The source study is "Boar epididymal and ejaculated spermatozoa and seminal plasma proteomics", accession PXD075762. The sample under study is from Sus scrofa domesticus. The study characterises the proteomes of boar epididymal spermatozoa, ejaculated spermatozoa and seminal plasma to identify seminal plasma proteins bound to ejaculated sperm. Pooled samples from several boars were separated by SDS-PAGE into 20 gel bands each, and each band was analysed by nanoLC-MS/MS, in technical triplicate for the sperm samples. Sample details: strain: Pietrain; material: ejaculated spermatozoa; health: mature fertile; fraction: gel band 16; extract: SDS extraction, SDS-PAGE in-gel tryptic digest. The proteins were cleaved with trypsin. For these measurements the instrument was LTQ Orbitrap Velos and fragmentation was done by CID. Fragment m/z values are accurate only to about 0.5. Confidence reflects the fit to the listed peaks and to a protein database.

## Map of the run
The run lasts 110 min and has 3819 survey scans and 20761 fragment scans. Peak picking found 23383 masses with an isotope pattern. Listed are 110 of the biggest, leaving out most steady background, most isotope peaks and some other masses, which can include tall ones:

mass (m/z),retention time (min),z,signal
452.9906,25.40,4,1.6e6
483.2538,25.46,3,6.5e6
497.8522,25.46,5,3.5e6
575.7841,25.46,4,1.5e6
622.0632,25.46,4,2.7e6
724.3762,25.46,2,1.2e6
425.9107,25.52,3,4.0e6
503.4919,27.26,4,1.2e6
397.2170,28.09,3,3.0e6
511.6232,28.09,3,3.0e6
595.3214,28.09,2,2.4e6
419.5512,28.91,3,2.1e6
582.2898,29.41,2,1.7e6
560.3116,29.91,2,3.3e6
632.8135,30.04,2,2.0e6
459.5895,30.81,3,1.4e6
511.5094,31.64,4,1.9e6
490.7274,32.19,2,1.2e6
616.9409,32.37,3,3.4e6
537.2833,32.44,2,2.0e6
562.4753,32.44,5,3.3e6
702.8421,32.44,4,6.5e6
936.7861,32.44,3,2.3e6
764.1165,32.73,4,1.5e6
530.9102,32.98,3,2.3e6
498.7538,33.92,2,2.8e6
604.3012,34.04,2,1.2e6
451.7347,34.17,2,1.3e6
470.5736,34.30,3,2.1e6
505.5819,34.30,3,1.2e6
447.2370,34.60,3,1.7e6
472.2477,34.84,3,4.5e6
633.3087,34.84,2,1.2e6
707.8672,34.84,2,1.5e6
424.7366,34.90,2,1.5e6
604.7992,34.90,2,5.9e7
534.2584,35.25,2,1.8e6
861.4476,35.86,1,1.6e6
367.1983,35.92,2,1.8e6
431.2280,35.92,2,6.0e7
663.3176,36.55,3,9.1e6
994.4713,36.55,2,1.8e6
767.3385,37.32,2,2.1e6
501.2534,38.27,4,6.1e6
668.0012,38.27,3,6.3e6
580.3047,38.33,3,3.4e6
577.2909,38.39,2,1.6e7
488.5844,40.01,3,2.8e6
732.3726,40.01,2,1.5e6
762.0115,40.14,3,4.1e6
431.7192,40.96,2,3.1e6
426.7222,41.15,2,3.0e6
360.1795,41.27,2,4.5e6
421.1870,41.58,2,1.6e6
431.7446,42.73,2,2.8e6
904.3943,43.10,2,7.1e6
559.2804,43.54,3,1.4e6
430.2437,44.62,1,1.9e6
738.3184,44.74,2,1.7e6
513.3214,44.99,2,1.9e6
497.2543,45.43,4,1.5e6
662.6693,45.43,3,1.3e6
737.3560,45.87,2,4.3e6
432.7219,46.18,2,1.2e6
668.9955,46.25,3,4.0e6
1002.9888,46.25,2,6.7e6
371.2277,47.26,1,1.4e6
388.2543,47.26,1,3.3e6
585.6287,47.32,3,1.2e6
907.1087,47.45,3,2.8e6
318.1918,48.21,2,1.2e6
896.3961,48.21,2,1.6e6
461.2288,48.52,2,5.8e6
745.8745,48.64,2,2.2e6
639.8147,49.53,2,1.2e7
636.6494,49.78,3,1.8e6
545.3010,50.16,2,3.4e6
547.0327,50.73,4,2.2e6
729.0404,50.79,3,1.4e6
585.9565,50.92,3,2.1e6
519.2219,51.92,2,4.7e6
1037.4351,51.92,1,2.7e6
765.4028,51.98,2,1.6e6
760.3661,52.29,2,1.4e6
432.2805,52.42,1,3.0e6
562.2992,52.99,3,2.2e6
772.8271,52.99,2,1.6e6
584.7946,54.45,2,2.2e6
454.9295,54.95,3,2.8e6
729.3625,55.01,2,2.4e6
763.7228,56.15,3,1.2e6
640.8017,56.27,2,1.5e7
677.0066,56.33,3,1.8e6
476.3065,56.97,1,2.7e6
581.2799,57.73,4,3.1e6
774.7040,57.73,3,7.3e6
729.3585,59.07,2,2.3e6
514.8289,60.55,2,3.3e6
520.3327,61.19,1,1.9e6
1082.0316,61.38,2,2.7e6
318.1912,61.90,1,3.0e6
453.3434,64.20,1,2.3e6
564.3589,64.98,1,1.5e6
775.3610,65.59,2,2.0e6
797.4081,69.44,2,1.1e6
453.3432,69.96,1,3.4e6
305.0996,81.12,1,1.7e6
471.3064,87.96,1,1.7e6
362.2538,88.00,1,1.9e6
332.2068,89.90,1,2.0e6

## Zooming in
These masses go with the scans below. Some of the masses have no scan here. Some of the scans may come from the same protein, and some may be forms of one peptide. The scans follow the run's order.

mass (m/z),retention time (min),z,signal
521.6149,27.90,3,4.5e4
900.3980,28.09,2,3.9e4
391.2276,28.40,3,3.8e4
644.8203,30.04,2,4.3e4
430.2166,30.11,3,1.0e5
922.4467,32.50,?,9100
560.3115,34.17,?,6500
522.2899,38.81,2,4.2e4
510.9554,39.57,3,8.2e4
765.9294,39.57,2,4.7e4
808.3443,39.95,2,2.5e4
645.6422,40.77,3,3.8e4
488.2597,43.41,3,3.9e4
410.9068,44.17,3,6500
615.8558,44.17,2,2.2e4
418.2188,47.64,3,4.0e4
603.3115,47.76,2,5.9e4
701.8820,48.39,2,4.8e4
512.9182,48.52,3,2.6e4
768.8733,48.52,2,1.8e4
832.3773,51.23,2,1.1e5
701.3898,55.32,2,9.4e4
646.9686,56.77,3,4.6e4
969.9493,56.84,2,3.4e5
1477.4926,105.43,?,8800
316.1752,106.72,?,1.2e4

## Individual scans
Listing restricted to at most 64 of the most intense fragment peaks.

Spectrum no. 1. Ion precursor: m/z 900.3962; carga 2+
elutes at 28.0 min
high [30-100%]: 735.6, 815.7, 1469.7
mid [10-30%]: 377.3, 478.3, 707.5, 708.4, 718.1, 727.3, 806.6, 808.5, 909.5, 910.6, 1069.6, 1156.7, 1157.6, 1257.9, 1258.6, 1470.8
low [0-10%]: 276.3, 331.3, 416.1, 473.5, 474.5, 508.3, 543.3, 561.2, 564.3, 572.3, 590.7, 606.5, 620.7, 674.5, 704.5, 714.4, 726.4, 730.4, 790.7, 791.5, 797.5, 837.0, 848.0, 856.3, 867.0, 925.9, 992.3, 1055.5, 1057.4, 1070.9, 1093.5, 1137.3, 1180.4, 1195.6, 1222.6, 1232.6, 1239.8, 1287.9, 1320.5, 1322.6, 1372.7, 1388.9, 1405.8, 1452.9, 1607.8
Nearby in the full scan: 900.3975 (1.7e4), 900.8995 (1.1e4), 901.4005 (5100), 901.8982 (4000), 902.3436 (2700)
Assignment: GLC(cam)PDTSC(cam)TTTQTTTR (0.99)
Ions assigned: y2 (276.3), b3 (331.3), y3 (377.3), y4 (478.3), b5 (543.3), y5 (606.5), y6 (707.5), b7-17 (714.4), y13(2+) (735.6), y14-18(2+) (806.6), y7 (808.5), y14(2+) (815.7), y8 (909.5), y8+i (910.6), y9 (1069.6), b10 (1093.5), y10 (1156.7), y10+i (1157.6), y11-18 (1239.8), y11 (1257.9), b12 (1322.6), y12 (1372.7), b13-18 (1405.8), y13 (1469.7), y13+i (1470.8), b15-18 (1607.8)

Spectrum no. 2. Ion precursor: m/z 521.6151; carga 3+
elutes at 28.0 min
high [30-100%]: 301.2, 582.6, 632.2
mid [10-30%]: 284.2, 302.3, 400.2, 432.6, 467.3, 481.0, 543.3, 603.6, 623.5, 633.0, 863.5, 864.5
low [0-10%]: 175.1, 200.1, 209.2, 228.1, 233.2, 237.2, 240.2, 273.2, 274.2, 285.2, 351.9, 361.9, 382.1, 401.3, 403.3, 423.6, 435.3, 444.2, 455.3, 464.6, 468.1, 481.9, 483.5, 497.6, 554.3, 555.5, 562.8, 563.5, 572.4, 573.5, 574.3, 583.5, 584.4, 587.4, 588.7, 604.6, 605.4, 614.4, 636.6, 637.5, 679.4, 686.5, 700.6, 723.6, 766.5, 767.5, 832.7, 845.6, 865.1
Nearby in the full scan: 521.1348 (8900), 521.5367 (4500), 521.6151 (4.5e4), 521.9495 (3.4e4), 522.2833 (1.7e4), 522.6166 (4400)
Assignment: YHVTAKPYTVVER (0.99)
Ions assigned: y1 (175.1), a2 (273.2), b2 (301.2), b3 (400.2), b3+i (401.3), y3 (403.3), y7(2+) (432.6), y12(3+) (467.3), b8(2+) (481.0), b5-18 (554.3), b5 (572.4), y10(2+) (582.6), y5 (603.6), y5+i (604.6), y11(2+) (632.2), y6 (766.5), y7 (863.5), y7+i (864.5)

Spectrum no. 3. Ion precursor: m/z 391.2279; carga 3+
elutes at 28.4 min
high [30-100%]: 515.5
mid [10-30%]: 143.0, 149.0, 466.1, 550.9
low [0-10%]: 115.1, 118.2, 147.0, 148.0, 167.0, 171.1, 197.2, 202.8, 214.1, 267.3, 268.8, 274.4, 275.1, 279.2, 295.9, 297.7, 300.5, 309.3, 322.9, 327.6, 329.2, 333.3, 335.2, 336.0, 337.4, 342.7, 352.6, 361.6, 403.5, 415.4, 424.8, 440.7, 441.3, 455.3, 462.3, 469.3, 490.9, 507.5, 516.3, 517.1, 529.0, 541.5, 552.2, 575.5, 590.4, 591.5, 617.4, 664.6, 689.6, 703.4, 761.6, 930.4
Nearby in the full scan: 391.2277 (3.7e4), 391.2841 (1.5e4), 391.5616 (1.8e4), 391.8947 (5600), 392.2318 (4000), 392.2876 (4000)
Assignment: AAVNLLGEEKK (0.99)
Ions assigned: a2 (115.1), b2 (143.0), y3(2+) (202.8), a3 (214.1), y5(2+) (295.9), y8(2+) (466.1), b5 (469.3), y9(2+) (515.5), y10(2+) (550.9), y5 (590.4), y5+i (591.5), y6 (703.4)

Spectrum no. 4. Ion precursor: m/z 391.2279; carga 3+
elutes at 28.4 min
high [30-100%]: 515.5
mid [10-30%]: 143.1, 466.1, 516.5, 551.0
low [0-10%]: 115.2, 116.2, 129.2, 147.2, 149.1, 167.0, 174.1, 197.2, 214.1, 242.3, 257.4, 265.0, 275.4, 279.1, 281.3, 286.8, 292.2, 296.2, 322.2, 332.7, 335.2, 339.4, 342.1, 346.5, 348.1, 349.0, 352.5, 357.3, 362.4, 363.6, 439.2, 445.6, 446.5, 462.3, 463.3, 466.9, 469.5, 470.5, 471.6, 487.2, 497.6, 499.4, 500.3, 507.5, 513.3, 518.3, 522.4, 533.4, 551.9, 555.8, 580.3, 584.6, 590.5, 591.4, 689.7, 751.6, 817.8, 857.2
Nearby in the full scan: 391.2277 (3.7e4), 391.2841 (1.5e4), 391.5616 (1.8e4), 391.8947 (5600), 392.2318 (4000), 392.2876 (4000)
Same precursor as scan 3 and at about the same time. Recurring here: that scan's b2, b5, y5, y8(2+), y9(2+) and y10(2+).
Assignment: AAVNLLGEEKK (0.99)
Ions assigned: a2 (115.2), b2 (143.1), b3 (242.3), y2 (275.4), b4-17 (339.4), y8(2+) (466.1), b5 (469.5), b5+i (470.5), y9(2+) (515.5), y10(2+) (551.0), y5 (590.5)

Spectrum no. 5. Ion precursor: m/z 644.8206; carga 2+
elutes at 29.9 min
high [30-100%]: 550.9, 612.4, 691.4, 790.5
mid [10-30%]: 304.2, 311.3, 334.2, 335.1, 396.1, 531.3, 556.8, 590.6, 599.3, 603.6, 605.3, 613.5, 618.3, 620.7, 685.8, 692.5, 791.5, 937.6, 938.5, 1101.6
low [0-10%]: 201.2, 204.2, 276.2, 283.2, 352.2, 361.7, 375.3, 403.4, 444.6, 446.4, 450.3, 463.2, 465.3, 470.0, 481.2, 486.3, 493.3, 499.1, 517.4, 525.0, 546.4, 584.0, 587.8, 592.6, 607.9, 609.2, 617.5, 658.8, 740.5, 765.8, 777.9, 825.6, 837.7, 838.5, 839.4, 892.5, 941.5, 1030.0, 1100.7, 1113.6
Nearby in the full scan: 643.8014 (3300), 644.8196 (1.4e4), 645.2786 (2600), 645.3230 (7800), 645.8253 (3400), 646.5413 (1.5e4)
Assignment: STYFVC(cam)KVER (0.99)
Ions assigned: y2 (304.2), b3-18 (334.2), b3-17 (335.1), b3 (352.2), y3 (403.4), b4-18 (481.2), b8(2+) (493.3), b4 (499.1), y4 (531.3), y8(2+) (550.9), y5 (691.4), y5+i (692.5), b6-18 (740.5), y6 (790.5), y6+i (791.5), y7 (937.6), y7+i (938.5), y8 (1100.7)

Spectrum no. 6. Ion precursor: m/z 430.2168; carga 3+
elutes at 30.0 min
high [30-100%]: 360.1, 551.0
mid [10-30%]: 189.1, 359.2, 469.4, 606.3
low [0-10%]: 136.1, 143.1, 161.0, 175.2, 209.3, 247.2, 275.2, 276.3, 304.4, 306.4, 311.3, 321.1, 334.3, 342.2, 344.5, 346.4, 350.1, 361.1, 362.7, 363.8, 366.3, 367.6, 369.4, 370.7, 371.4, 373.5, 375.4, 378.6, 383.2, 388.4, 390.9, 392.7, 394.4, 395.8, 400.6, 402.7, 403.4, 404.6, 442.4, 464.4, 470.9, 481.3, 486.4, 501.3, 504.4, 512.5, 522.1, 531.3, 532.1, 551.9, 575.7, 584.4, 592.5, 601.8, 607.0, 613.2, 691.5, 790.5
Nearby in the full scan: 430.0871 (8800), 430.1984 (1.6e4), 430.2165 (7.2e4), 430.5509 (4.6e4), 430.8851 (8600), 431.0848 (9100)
The same neutral mass as scan 5, in a different charge state and at about the same time. Shared peaks include scan 5's y2, y3, y4, y5, y6 and y8(2+).
Assignment: STYFVC(cam)KVER (0.99)
Ions assigned: immonium Y (136.1), y1 (175.2), b2 (189.1), y2 (304.4), y5(2+) (346.4), y3 (403.4), y7(2+) (469.4), b4-18 (481.3), y4 (531.3), y8(2+) (551.0), y5 (691.5), y6 (790.5)

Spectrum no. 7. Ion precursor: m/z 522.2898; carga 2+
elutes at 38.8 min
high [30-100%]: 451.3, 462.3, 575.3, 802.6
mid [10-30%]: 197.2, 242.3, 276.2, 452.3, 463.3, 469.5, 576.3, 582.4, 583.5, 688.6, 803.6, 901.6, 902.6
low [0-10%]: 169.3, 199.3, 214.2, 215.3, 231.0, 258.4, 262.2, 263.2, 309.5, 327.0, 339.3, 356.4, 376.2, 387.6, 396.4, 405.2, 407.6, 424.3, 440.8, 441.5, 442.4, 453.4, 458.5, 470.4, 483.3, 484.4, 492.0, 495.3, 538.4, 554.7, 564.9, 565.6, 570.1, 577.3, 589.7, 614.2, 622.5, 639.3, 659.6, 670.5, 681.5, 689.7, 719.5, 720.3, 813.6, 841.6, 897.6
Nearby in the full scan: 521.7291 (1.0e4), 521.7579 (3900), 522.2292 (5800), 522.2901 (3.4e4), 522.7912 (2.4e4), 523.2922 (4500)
Relative to scan 3, the neutral mass is about 128.10 Da lighter. Shared peaks include scan 3's b5. Moved by the same mass: scan 3's y5 to 462.3 (y4 here), y6 to 575.3 (y5 here).
Assignment: AAVNLLGEEK (0.99)
Ions assigned: a3 (214.2), b3 (242.3), y2 (276.2), b4-17 (339.3), b4 (356.4), y3 (405.2), y8(2+) or b5-18 (451.3), y4 (462.3), y4+i (463.3), b5 (469.5), y5 (575.3), y5+i (576.3), b6 (582.4), b7-17 (622.5), b7 (639.3), y6-18 (670.5), y6 (688.6), y6+i (689.7), y7 (802.6), y7+i (803.6), b9 (897.6), y8 (901.6), y8+i (902.6)

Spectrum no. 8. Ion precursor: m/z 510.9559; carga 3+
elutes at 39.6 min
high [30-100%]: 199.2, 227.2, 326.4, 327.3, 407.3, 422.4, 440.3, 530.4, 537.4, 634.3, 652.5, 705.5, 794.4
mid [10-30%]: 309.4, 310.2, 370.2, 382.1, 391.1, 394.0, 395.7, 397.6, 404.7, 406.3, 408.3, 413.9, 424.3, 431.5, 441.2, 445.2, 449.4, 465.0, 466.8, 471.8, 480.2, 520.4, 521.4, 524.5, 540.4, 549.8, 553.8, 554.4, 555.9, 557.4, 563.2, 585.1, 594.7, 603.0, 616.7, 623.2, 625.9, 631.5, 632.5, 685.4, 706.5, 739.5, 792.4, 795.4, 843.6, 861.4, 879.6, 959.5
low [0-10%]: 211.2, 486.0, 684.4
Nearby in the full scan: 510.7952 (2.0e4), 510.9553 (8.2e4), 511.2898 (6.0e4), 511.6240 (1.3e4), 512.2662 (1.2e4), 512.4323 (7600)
Assignment: KVVPIDSSANLPYK (0.99)
Ions assigned: b2-17 (211.2), y2 (310.2), b3 (327.3), b7(2+) (370.2), b4-18 (406.3), y3 (407.3), y3+i (408.3), b8(2+) (413.9), b4 (424.3), y8(2+) (440.3), b9(2+) (449.4), y4 (520.4), b5 (537.4), b11(2+) (563.2), y5 (634.3), b6 or y12(2+) (652.5), y6 (705.5), y6+i (706.5), b7 (739.5), y7 (792.4), y8 or b9-18 (879.6)

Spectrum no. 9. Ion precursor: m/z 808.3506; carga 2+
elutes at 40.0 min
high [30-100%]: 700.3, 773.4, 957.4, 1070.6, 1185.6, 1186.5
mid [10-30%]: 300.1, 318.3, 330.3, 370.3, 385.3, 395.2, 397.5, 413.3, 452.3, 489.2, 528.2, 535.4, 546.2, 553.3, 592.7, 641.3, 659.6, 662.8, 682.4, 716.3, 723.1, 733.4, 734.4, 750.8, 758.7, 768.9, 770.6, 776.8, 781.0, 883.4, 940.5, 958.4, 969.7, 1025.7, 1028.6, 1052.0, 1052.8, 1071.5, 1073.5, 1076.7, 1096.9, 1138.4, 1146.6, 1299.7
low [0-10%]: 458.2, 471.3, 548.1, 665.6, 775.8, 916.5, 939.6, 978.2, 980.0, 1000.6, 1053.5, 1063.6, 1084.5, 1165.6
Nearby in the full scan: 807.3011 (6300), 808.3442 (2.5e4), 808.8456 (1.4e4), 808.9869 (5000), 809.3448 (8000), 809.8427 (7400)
Assignment: TDTIDLC(cam)DETGTM(ox)K (0.90)
Ions assigned: b3-18 (300.1), b3 (318.3), y3 (395.2), b4-18 (413.3), y4 (452.3), b5-18 (528.2), b5 (546.2), y5 (553.3), y6 (682.4), y12(2+) (700.3), b8-18 (916.5), y8 (957.4), y8+i (958.4), y9-17 (1053.5), b9 (1063.6), y9 (1070.6), y9+i (1071.5), y10 (1185.6), y10+i (1186.5)

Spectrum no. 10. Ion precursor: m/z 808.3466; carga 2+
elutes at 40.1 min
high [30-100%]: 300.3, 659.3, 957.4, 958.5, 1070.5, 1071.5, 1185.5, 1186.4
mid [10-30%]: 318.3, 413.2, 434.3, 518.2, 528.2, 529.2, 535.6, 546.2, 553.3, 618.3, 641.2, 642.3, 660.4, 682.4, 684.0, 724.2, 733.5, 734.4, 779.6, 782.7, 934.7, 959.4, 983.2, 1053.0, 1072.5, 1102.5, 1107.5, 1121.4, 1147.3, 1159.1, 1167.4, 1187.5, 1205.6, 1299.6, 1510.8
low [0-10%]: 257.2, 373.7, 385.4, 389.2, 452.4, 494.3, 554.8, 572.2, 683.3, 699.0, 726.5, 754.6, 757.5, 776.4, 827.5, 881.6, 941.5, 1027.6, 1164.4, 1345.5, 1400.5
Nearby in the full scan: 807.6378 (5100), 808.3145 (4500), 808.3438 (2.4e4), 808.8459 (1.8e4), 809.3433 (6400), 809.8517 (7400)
The same precursor as scan 9 and at about the same time. Shared peaks include scan 9's b3, b5, y4, y5, y6, y8, y9 and y10.
Assignment: TDTIDLC(cam)DETGTM(ox)K (0.99)
Ions assigned: b3-18 (300.3), b3 (318.3), b4-18 (413.2), y4-18 (434.3), y4 (452.4), a5 (518.2), b5-18 (528.2), b5-18+i (529.2), b5 (546.2), y5 (553.3), b6 (659.3), b6+i (660.4), y6 (682.4), y6+i (683.3), y8 (957.4), y8+i (958.5), y9 (1070.5), y9+i (1071.5), b10 (1164.4), y10-18 (1167.4), y10 (1185.5), y10+i (1186.4)

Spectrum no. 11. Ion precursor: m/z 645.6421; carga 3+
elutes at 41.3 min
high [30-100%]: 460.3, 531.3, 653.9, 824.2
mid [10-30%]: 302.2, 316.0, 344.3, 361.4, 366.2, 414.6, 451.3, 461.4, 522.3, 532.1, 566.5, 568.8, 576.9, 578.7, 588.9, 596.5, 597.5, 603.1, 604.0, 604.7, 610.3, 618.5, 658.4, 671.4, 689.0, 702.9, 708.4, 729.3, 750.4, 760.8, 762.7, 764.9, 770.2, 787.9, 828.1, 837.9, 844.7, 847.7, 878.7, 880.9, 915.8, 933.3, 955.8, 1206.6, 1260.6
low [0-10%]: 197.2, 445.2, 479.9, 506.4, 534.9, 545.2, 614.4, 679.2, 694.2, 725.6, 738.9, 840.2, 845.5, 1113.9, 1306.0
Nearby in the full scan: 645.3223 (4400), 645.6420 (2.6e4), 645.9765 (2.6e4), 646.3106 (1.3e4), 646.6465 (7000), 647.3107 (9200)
Assignment: VRVTM(ox)EDEDDVVAVADR (0.99)
Ions assigned: b5(2+) (302.2), y6(2+) (316.0), y3-17 (344.3), y4 (460.3), y5 (531.3), y10(2+) (545.2), b10(2+) (604.0), b12(2+) (702.9), y7 or b13-18(2+) (729.3), b14(2+) (787.9), y8 (844.7), b16(2+) (880.9), b10 (1206.6)

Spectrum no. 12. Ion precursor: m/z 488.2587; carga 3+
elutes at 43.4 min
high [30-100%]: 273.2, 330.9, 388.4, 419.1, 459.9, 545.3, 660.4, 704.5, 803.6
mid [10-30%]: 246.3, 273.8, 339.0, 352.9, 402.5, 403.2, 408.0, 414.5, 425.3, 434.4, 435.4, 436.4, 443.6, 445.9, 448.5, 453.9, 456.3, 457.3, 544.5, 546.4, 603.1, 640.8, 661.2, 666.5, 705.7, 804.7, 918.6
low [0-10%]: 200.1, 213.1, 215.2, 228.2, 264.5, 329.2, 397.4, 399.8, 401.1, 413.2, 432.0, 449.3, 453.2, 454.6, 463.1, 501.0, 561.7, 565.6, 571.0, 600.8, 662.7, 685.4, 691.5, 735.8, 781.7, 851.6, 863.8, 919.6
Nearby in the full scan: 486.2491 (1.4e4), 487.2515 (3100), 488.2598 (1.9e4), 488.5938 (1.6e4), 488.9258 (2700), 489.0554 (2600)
Assignment: TRLLGYVDPSDAR (0.99)
Ions assigned: y2-18 (228.2), y2 (246.3), y5(2+) (273.2), y6(2+) (330.9), b6(2+) (352.9), b7(2+) (402.5), b8(2+) (459.9), y5 (545.3), y5+i (546.4), y6 (660.4), y6+i (661.2), b6 (704.5), b6+i (705.7), b7 (803.6), b7+i (804.7), b8 (918.6), b8+i (919.6)

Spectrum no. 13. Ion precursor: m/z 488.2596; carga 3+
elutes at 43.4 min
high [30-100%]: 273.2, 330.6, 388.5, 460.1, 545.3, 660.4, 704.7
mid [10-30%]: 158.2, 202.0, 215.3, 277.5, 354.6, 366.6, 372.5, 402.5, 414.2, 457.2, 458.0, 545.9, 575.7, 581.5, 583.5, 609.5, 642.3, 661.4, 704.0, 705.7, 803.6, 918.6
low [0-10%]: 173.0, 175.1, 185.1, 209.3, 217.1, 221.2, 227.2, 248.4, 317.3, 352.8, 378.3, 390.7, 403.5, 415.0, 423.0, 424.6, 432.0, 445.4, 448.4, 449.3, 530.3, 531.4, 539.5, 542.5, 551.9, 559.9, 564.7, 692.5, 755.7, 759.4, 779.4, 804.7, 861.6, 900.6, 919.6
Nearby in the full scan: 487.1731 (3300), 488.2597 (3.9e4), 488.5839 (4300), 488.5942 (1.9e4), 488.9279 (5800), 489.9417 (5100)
The same precursor as scan 12 and at about the same time. The peaks in common include that scan's b7, b7(2+), b8, b8(2+), y5, y5(2+), y6 and y6(2+).
Assignment: TRLLGYVDPSDAR (0.99)
Ions assigned: y1-17 (158.2), y1 (175.1), y5(2+) (273.2), y6(2+) (330.6), b6(2+) (352.8), b7(2+) (402.5), y4 (448.4), b8(2+) (460.1), y5 (545.3), b10(2+) (551.9), b11(2+) (609.5), y6 (660.4), y6+i (661.4), b6 (704.7), b6+i (705.7), y7 (759.4), b7 (803.6), b7+i (804.7), b8-18 (900.6), b8 (918.6), b8+i (919.6)

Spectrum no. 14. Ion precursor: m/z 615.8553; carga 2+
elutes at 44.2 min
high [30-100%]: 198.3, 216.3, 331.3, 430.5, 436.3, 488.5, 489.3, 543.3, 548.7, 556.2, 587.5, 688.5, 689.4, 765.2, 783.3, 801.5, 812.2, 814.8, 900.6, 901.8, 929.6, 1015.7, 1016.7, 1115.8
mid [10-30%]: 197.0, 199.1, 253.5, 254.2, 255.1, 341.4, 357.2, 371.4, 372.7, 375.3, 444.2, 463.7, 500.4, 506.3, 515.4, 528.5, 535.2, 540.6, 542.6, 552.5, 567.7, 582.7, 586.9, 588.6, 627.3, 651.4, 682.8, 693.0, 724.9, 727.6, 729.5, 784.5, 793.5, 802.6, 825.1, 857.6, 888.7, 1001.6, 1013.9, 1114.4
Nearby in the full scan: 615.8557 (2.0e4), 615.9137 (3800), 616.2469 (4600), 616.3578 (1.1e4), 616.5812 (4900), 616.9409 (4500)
Assignment: SKDVLTVLAER (0.99)
Ions assigned: b2-18 (198.3), b2 (216.3), b3 (331.3), y3 (375.3), y4 (488.5), b5 (543.3), y5 (587.5), y5+i (588.6), y6 (688.5), y7 (801.5), y7+i (802.6), y8 (900.6), y9 (1015.7), y9+i (1016.7)

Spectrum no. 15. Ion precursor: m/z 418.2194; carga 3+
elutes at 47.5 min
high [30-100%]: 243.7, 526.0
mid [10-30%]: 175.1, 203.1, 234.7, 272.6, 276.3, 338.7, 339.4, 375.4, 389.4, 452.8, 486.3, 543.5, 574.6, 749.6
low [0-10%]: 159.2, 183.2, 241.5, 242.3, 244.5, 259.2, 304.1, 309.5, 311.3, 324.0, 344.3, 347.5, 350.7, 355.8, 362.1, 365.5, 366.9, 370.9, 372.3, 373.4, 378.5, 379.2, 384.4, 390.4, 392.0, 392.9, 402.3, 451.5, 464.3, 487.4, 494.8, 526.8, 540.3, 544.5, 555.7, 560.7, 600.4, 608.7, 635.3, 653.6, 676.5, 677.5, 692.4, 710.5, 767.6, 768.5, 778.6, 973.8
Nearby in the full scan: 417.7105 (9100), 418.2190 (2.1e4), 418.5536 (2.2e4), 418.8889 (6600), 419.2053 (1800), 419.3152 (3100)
Assignment: DSFRFGGPLTR (0.99)
Ions assigned: y1 or a2 (175.1), b2 (203.1), y4(2+) (243.7), y2-17 (259.2), y5(2+) (272.6), y2 (276.3), b6(2+) (355.8), y3-17 (372.3), b7-18(2+) (375.4), b7(2+) (384.4), y3 (389.4), y3+i (390.4), y4 (486.3), y4+i (487.4), y9(2+) (526.0), y5 (543.5), y5+i (544.5), y6 (600.4), b6 (710.5), b7 (767.6), b7+i (768.5)

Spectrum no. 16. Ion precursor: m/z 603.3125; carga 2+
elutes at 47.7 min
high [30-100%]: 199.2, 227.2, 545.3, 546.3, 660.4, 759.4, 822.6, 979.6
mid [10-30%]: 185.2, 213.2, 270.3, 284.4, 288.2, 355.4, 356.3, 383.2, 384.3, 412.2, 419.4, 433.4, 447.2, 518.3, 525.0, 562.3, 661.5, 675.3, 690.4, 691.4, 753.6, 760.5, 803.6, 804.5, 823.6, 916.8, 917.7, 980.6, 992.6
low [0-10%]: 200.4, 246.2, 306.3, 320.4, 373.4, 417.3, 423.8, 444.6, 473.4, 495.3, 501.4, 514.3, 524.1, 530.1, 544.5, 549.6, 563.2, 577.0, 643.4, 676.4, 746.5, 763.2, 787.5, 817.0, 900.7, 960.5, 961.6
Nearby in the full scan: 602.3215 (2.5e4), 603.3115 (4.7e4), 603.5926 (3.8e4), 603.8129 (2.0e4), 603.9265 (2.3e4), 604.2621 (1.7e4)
Against scan 12, this peptide measures about 257.14 Da lighter. Shared peaks include scan 12's y2, y5 and y6. Moved by the same mass: that scan's b6 to 447.2 (b4 here).
Assignment: LLGYVDPSDAR (0.99)
Ions assigned: a2 (199.2), b2 (227.2), y2 (246.2), b3 (284.4), a4 (419.4), b4 (447.2), y5 (545.3), y6 (660.4), y7 (759.4), y7+i (760.5), b9 (960.5), y9 (979.6), y9+i (980.6)

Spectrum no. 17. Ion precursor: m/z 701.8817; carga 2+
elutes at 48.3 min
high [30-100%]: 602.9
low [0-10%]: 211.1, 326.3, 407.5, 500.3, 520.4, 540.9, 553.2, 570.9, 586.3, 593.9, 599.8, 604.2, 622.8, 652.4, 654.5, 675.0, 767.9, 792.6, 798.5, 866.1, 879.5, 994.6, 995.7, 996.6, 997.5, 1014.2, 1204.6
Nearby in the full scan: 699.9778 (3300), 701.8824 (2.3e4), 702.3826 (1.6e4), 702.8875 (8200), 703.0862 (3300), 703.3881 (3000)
Compared with scan 8, the neutral mass is about 128.10 Da lighter. Recurring here: that scan's y3, y4 and y7.
Assignment: VVPIDSSANLPYK (0.99)
Ions assigned: y3 (407.5), y4 (520.4), y11(2+) (602.9), y7 (792.6), y8 (879.5), y9 (994.6), y9+i (995.7), b10 (996.6), b10+i (997.5), y11 (1204.6)

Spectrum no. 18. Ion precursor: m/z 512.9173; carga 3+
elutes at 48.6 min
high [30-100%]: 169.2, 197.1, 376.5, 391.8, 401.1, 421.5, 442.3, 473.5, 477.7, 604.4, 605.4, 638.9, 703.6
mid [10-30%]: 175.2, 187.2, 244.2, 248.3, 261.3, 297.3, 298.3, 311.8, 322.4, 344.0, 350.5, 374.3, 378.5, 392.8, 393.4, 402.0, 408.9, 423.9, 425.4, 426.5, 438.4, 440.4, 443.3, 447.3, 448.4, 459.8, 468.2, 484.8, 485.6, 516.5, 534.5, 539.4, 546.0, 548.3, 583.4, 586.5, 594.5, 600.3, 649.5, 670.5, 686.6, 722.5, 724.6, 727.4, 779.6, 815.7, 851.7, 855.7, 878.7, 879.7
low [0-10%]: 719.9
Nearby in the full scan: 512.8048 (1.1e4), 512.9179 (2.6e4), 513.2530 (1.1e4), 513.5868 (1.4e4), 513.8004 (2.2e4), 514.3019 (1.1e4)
Assignment: RVWPM(ox)EQFWNK (0.95)
Ions assigned: b5(2+) (344.0), b3 (442.3), b3+i (443.3), y3 (447.3), b4 or y8-18(2+) (539.4), b8(2+) (546.0), y8(2+) (548.3), y4 (594.5), b9(2+) (638.9), y5 (722.5)

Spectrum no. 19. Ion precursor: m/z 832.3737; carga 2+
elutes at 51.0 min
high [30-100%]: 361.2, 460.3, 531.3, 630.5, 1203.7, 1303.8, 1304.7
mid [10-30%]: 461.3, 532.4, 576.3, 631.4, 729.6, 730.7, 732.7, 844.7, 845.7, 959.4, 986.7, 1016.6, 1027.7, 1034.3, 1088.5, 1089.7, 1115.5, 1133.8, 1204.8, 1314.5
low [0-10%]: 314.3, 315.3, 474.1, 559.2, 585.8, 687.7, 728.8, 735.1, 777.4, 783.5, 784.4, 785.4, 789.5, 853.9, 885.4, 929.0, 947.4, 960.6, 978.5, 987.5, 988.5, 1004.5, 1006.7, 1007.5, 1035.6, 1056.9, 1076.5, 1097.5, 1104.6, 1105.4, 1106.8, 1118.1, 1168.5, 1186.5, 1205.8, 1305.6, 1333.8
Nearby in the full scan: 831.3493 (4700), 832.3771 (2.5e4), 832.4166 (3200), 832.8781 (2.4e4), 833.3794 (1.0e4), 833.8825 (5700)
Compared with scan 11, the neutral mass is about 271.17 Da lighter. Recurring here: that scan's y4, y5 and y8.
Assignment: VTMEDEDDVVAVADR (0.99)
Ions assigned: b3-18 (314.3), y3 (361.2), y4 (460.3), y5 (531.3), y5+i (532.4), b5 (576.3), y6 (630.5), y6+i (631.4), y7 (729.6), y7+i (730.7), y13(2+) (732.7), y8 (844.7), y9 (959.4), y9+i (960.6), b9-18 (1016.6), b9 (1034.3), y10 (1088.5), y10+i (1089.7), b10-18 (1115.5), b10 (1133.8), y11 (1203.7), y11+i (1204.8), b12 (1303.8), b12+i (1304.7)

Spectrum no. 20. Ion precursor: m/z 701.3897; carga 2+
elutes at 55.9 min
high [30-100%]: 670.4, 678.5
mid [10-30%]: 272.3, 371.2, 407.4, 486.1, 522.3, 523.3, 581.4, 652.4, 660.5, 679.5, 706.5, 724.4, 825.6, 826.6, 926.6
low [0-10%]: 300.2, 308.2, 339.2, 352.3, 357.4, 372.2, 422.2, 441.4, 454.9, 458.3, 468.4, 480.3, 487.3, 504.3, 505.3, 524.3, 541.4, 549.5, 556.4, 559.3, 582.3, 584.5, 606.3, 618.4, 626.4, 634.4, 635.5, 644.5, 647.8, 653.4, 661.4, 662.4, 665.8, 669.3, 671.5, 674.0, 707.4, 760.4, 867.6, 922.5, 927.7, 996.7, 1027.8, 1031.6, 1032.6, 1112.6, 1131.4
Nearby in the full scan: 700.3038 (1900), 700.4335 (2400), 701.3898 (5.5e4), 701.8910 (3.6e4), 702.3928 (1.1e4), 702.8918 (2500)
Assignment: ATTTTTFPPLVPR (0.99)
Ions assigned: y2 (272.3), b4-18 (357.4), y3 (371.2), b5-18 (458.3), b6-18 (559.3), y5 (581.4), y5+i (582.3), y6-18 (660.5), y6 (678.5), y6+i (679.5), b7 (724.4), y7 (825.6), y8 (926.6), y8+i (927.7), b10 (1031.6), b11-18 (1112.6)

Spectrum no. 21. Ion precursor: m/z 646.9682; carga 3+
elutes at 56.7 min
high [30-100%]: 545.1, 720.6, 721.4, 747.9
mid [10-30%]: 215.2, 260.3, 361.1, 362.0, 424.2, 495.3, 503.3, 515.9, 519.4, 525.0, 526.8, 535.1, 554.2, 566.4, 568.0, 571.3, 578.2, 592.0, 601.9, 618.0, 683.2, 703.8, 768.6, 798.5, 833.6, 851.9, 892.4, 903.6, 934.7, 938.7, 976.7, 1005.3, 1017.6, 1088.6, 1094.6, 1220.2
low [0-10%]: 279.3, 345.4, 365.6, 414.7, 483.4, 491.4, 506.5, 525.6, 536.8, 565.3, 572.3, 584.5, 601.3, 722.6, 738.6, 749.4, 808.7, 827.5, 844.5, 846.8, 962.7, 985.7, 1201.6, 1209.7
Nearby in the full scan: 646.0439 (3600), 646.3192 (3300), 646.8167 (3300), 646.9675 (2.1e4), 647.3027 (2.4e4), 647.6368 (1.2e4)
Assignment: STDTEEDNITLPQFSNK (0.90)
Ions assigned: y6(2+) (361.1), y4 (495.3), b9(2+) (503.3), a5 (506.5), b10-18(2+) (545.1), y12(2+) (703.8), y6 (720.6), y6+i (721.4), y7 (833.6), b8 (892.4), y8 (934.7), b10-18 (1088.6), b11-18 (1201.6)

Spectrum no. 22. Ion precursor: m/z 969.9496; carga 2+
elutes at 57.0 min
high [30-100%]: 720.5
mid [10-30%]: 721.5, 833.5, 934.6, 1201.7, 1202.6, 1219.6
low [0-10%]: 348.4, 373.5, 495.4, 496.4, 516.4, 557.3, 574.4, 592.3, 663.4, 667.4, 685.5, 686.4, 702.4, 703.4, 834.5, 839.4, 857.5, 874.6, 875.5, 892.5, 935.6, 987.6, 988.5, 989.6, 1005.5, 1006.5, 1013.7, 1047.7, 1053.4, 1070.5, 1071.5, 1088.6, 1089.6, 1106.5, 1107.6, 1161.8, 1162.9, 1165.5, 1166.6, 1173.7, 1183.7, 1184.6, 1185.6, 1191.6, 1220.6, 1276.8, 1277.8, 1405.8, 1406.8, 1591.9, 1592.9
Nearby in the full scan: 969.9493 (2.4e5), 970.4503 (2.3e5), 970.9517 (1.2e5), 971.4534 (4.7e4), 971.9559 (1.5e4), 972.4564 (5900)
The same neutral mass as scan 21, at another charge and at about the same time. Recurring here: scan 21's y4, y6, y7 and y8.
Assignment: STDTEEDNITLPQFSNK (0.99)
Ions assigned: y4 (495.4), y4+i (496.4), y6-18 (702.4), y6 (720.5), y6+i (721.5), y7 (833.5), y7+i (834.5), y8 (934.6), y8+i (935.6), b9-18 (987.6), b9 (1005.5), b9+i (1006.5), y9 (1047.7), b10-18 (1088.6), b10 (1106.5), b10+i (1107.6), y10 (1161.8), y10+i (1162.9), b11-18 (1201.7), b11 (1219.6), b11+i (1220.6), y11 (1276.8), y11+i (1277.8), y12 (1405.8), y12+i (1406.8), b14 (1591.9), b14+i (1592.9)

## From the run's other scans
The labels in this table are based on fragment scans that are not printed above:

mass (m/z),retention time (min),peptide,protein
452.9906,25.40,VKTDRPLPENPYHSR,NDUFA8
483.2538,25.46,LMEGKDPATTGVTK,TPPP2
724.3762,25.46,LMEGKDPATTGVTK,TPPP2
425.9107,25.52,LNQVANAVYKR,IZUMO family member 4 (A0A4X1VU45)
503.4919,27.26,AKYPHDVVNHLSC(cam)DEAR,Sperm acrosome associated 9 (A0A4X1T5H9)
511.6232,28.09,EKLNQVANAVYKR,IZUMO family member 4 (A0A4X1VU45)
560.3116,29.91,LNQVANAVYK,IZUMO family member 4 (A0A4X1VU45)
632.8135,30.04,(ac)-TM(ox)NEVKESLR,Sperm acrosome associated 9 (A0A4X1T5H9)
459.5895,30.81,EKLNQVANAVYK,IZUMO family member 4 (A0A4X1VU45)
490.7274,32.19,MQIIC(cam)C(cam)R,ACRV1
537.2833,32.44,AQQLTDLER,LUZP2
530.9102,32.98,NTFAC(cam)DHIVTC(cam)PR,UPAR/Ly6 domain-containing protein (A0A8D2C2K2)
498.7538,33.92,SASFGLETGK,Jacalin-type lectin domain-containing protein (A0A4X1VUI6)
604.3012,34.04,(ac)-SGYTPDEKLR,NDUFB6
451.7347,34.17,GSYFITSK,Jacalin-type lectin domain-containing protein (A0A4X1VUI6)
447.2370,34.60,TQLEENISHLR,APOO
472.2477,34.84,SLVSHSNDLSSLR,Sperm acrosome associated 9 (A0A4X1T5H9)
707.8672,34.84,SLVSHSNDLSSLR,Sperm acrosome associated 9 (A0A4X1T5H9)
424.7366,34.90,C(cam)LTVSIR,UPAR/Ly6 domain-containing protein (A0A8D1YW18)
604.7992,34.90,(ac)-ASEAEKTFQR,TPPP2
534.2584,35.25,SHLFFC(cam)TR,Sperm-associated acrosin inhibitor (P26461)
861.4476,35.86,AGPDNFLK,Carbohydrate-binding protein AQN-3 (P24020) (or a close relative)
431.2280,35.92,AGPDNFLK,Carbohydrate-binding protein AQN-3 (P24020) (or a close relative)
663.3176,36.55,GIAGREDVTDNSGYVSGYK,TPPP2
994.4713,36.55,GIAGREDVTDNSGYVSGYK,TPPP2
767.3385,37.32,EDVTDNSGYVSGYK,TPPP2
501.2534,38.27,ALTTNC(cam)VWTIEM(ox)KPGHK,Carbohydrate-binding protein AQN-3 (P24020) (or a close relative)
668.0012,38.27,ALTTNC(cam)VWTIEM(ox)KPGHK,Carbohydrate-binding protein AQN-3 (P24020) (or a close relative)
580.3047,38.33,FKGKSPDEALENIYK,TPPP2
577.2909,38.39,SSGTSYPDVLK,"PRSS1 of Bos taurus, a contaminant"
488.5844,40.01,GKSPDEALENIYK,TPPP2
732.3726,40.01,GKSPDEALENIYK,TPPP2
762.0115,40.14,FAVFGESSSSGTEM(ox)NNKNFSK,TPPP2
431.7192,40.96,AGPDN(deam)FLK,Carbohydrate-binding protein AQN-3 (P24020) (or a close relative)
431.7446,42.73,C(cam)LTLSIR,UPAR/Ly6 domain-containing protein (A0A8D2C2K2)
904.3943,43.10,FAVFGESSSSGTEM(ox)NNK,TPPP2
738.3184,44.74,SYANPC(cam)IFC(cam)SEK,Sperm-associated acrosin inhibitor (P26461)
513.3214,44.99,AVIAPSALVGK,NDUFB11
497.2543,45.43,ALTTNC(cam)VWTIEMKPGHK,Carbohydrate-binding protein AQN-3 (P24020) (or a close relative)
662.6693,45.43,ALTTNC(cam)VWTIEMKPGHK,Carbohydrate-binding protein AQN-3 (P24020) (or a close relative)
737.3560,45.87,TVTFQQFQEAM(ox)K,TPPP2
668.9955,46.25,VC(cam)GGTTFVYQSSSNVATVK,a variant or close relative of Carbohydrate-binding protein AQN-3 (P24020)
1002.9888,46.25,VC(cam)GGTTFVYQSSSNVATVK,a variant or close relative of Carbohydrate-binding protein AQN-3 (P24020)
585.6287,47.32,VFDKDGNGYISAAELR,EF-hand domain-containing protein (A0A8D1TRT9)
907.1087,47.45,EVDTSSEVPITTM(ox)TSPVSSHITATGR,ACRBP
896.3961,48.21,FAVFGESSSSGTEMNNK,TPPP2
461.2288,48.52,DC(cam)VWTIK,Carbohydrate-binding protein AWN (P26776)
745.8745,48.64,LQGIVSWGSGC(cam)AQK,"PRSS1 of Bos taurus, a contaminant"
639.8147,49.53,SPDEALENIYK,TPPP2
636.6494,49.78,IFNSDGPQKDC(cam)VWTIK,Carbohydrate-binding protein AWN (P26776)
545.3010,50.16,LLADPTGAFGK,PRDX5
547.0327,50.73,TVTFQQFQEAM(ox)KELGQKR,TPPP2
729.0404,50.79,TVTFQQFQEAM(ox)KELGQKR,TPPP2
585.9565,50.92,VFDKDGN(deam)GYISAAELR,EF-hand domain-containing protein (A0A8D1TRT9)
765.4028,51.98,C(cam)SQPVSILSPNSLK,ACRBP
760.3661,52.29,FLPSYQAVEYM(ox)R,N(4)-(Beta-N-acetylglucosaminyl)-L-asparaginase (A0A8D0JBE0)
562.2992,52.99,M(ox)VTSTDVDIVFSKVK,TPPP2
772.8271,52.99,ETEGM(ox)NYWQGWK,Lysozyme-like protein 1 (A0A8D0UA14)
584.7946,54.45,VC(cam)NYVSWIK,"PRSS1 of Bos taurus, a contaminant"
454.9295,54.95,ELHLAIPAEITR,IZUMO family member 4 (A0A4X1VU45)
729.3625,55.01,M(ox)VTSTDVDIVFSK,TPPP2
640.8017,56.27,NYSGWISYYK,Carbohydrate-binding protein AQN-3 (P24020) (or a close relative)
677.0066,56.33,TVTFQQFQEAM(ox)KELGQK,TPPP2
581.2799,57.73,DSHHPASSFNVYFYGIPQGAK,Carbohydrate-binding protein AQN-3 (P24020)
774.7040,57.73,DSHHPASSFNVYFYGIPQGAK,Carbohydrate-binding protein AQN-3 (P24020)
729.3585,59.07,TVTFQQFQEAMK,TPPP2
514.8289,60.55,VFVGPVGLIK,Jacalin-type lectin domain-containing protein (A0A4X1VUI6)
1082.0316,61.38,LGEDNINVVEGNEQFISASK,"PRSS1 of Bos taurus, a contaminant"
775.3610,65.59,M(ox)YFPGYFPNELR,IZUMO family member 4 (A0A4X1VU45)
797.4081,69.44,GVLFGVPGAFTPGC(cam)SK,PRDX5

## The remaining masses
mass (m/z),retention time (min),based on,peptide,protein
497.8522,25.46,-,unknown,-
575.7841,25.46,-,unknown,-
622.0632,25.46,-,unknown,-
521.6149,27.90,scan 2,YHVTAKPYTVVER,NDUFB6
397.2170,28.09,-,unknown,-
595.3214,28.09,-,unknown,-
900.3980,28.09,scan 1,GLC(cam)PDTSC(cam)TTTQTTTR,C4H1orf56
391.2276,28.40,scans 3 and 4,AAVNLLGEEKK,Receptor expression-enhancing protein (A0A4X1U2A9)
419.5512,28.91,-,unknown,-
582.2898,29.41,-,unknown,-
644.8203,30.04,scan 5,STYFVC(cam)KVER,Uncharacterized protein (A0A8D1E8J2)
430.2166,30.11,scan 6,STYFVC(cam)KVER,Uncharacterized protein (A0A8D1E8J2)
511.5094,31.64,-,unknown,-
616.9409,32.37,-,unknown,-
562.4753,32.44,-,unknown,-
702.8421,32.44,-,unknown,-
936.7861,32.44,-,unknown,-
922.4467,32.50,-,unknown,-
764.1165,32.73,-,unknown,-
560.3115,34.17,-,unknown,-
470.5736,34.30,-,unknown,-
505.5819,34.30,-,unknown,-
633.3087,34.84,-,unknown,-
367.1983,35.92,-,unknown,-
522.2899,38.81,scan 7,AAVNLLGEEK,Receptor expression-enhancing protein (A0A4X1U2A9)
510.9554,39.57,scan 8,KVVPIDSSANLPYK,Uncharacterized protein (A0A8D1E8J2)
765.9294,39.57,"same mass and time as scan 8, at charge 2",KVVPIDSSANLPYK,Uncharacterized protein (A0A8D1E8J2)
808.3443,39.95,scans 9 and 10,TDTIDLC(cam)DETGTM(ox)K,Uncharacterized protein (A0A8D1E8J2)
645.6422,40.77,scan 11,VRVTM(ox)EDEDDVVAVADR,C4H1orf56
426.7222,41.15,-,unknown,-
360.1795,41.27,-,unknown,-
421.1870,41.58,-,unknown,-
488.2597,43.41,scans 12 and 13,TRLLGYVDPSDAR,PEMT
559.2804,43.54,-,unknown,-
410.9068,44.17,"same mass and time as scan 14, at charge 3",SKDVLTVLAER,Coiled-coil domain-containing protein 15 (A0A480PL99)
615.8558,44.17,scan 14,SKDVLTVLAER,Coiled-coil domain-containing protein 15 (A0A480PL99)
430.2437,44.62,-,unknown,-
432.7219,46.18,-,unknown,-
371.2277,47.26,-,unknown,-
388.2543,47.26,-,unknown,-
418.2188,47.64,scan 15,DSFRFGGPLTR,C4H1orf56
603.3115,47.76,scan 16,LLGYVDPSDAR,PEMT
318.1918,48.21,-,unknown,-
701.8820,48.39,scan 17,VVPIDSSANLPYK,Uncharacterized protein (A0A8D1E8J2)
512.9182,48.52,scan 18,RVWPM(ox)EQFWNK,NDUFB6
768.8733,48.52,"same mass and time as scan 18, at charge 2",RVWPM(ox)EQFWNK,NDUFB6
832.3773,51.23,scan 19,VTMEDEDDVVAVADR,C4H1orf56
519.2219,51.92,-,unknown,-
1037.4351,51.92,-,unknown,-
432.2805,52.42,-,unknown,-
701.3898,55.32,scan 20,ATTTTTFPPLVPR,C4H1orf56
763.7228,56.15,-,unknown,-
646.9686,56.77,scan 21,STDTEEDNITLPQFSNK,CABYR
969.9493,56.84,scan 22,STDTEEDNITLPQFSNK,CABYR
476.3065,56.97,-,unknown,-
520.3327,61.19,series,"probably an ethoxylated polymer, in a series 44.026 Da apart in neutral mass",-
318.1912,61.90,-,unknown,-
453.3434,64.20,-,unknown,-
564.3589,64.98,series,"probably an ethoxylated polymer, in a series 44.026 Da apart in neutral mass",-
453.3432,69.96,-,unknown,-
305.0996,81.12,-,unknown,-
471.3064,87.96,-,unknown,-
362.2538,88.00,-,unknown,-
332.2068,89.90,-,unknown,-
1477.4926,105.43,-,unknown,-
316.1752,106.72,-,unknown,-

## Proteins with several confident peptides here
- Scans 1, 11, 15, 19 and 20: 5 peptides of Protein MENT (C4H1orf56, A0A8D0XNL4). These scans cover residues 36-46, 60-76 and 266-294 of its 349 residues.
- Scans 2 and 18: 2 peptides of NADH dehydrogenase [ubiquinone] 1 beta subcomplex subunit 6 (NDUFB6, Q29259). These scans cover residues 39-49 and 88-100 of its 128 residues.
- Scans 3, 4 and 7: 2 peptides of Receptor expression-enhancing protein (A0A4X1U2A9). These scans cover residues 177-187 of its 189 residues.
- Scans 5, 6, 8, 9, 10 and 17: 4 peptides of Uncharacterized protein (A0A8D1E8J2). These scans cover residues 37-50, 70-79 and 130-143 of its 174 residues.
- Scans 12, 13 and 16: 2 peptides of Phosphatidylethanolamine N-methyltransferase (PEMT, A0A8D0W5Q5). These scans cover residues 264-276 of its 559 residues.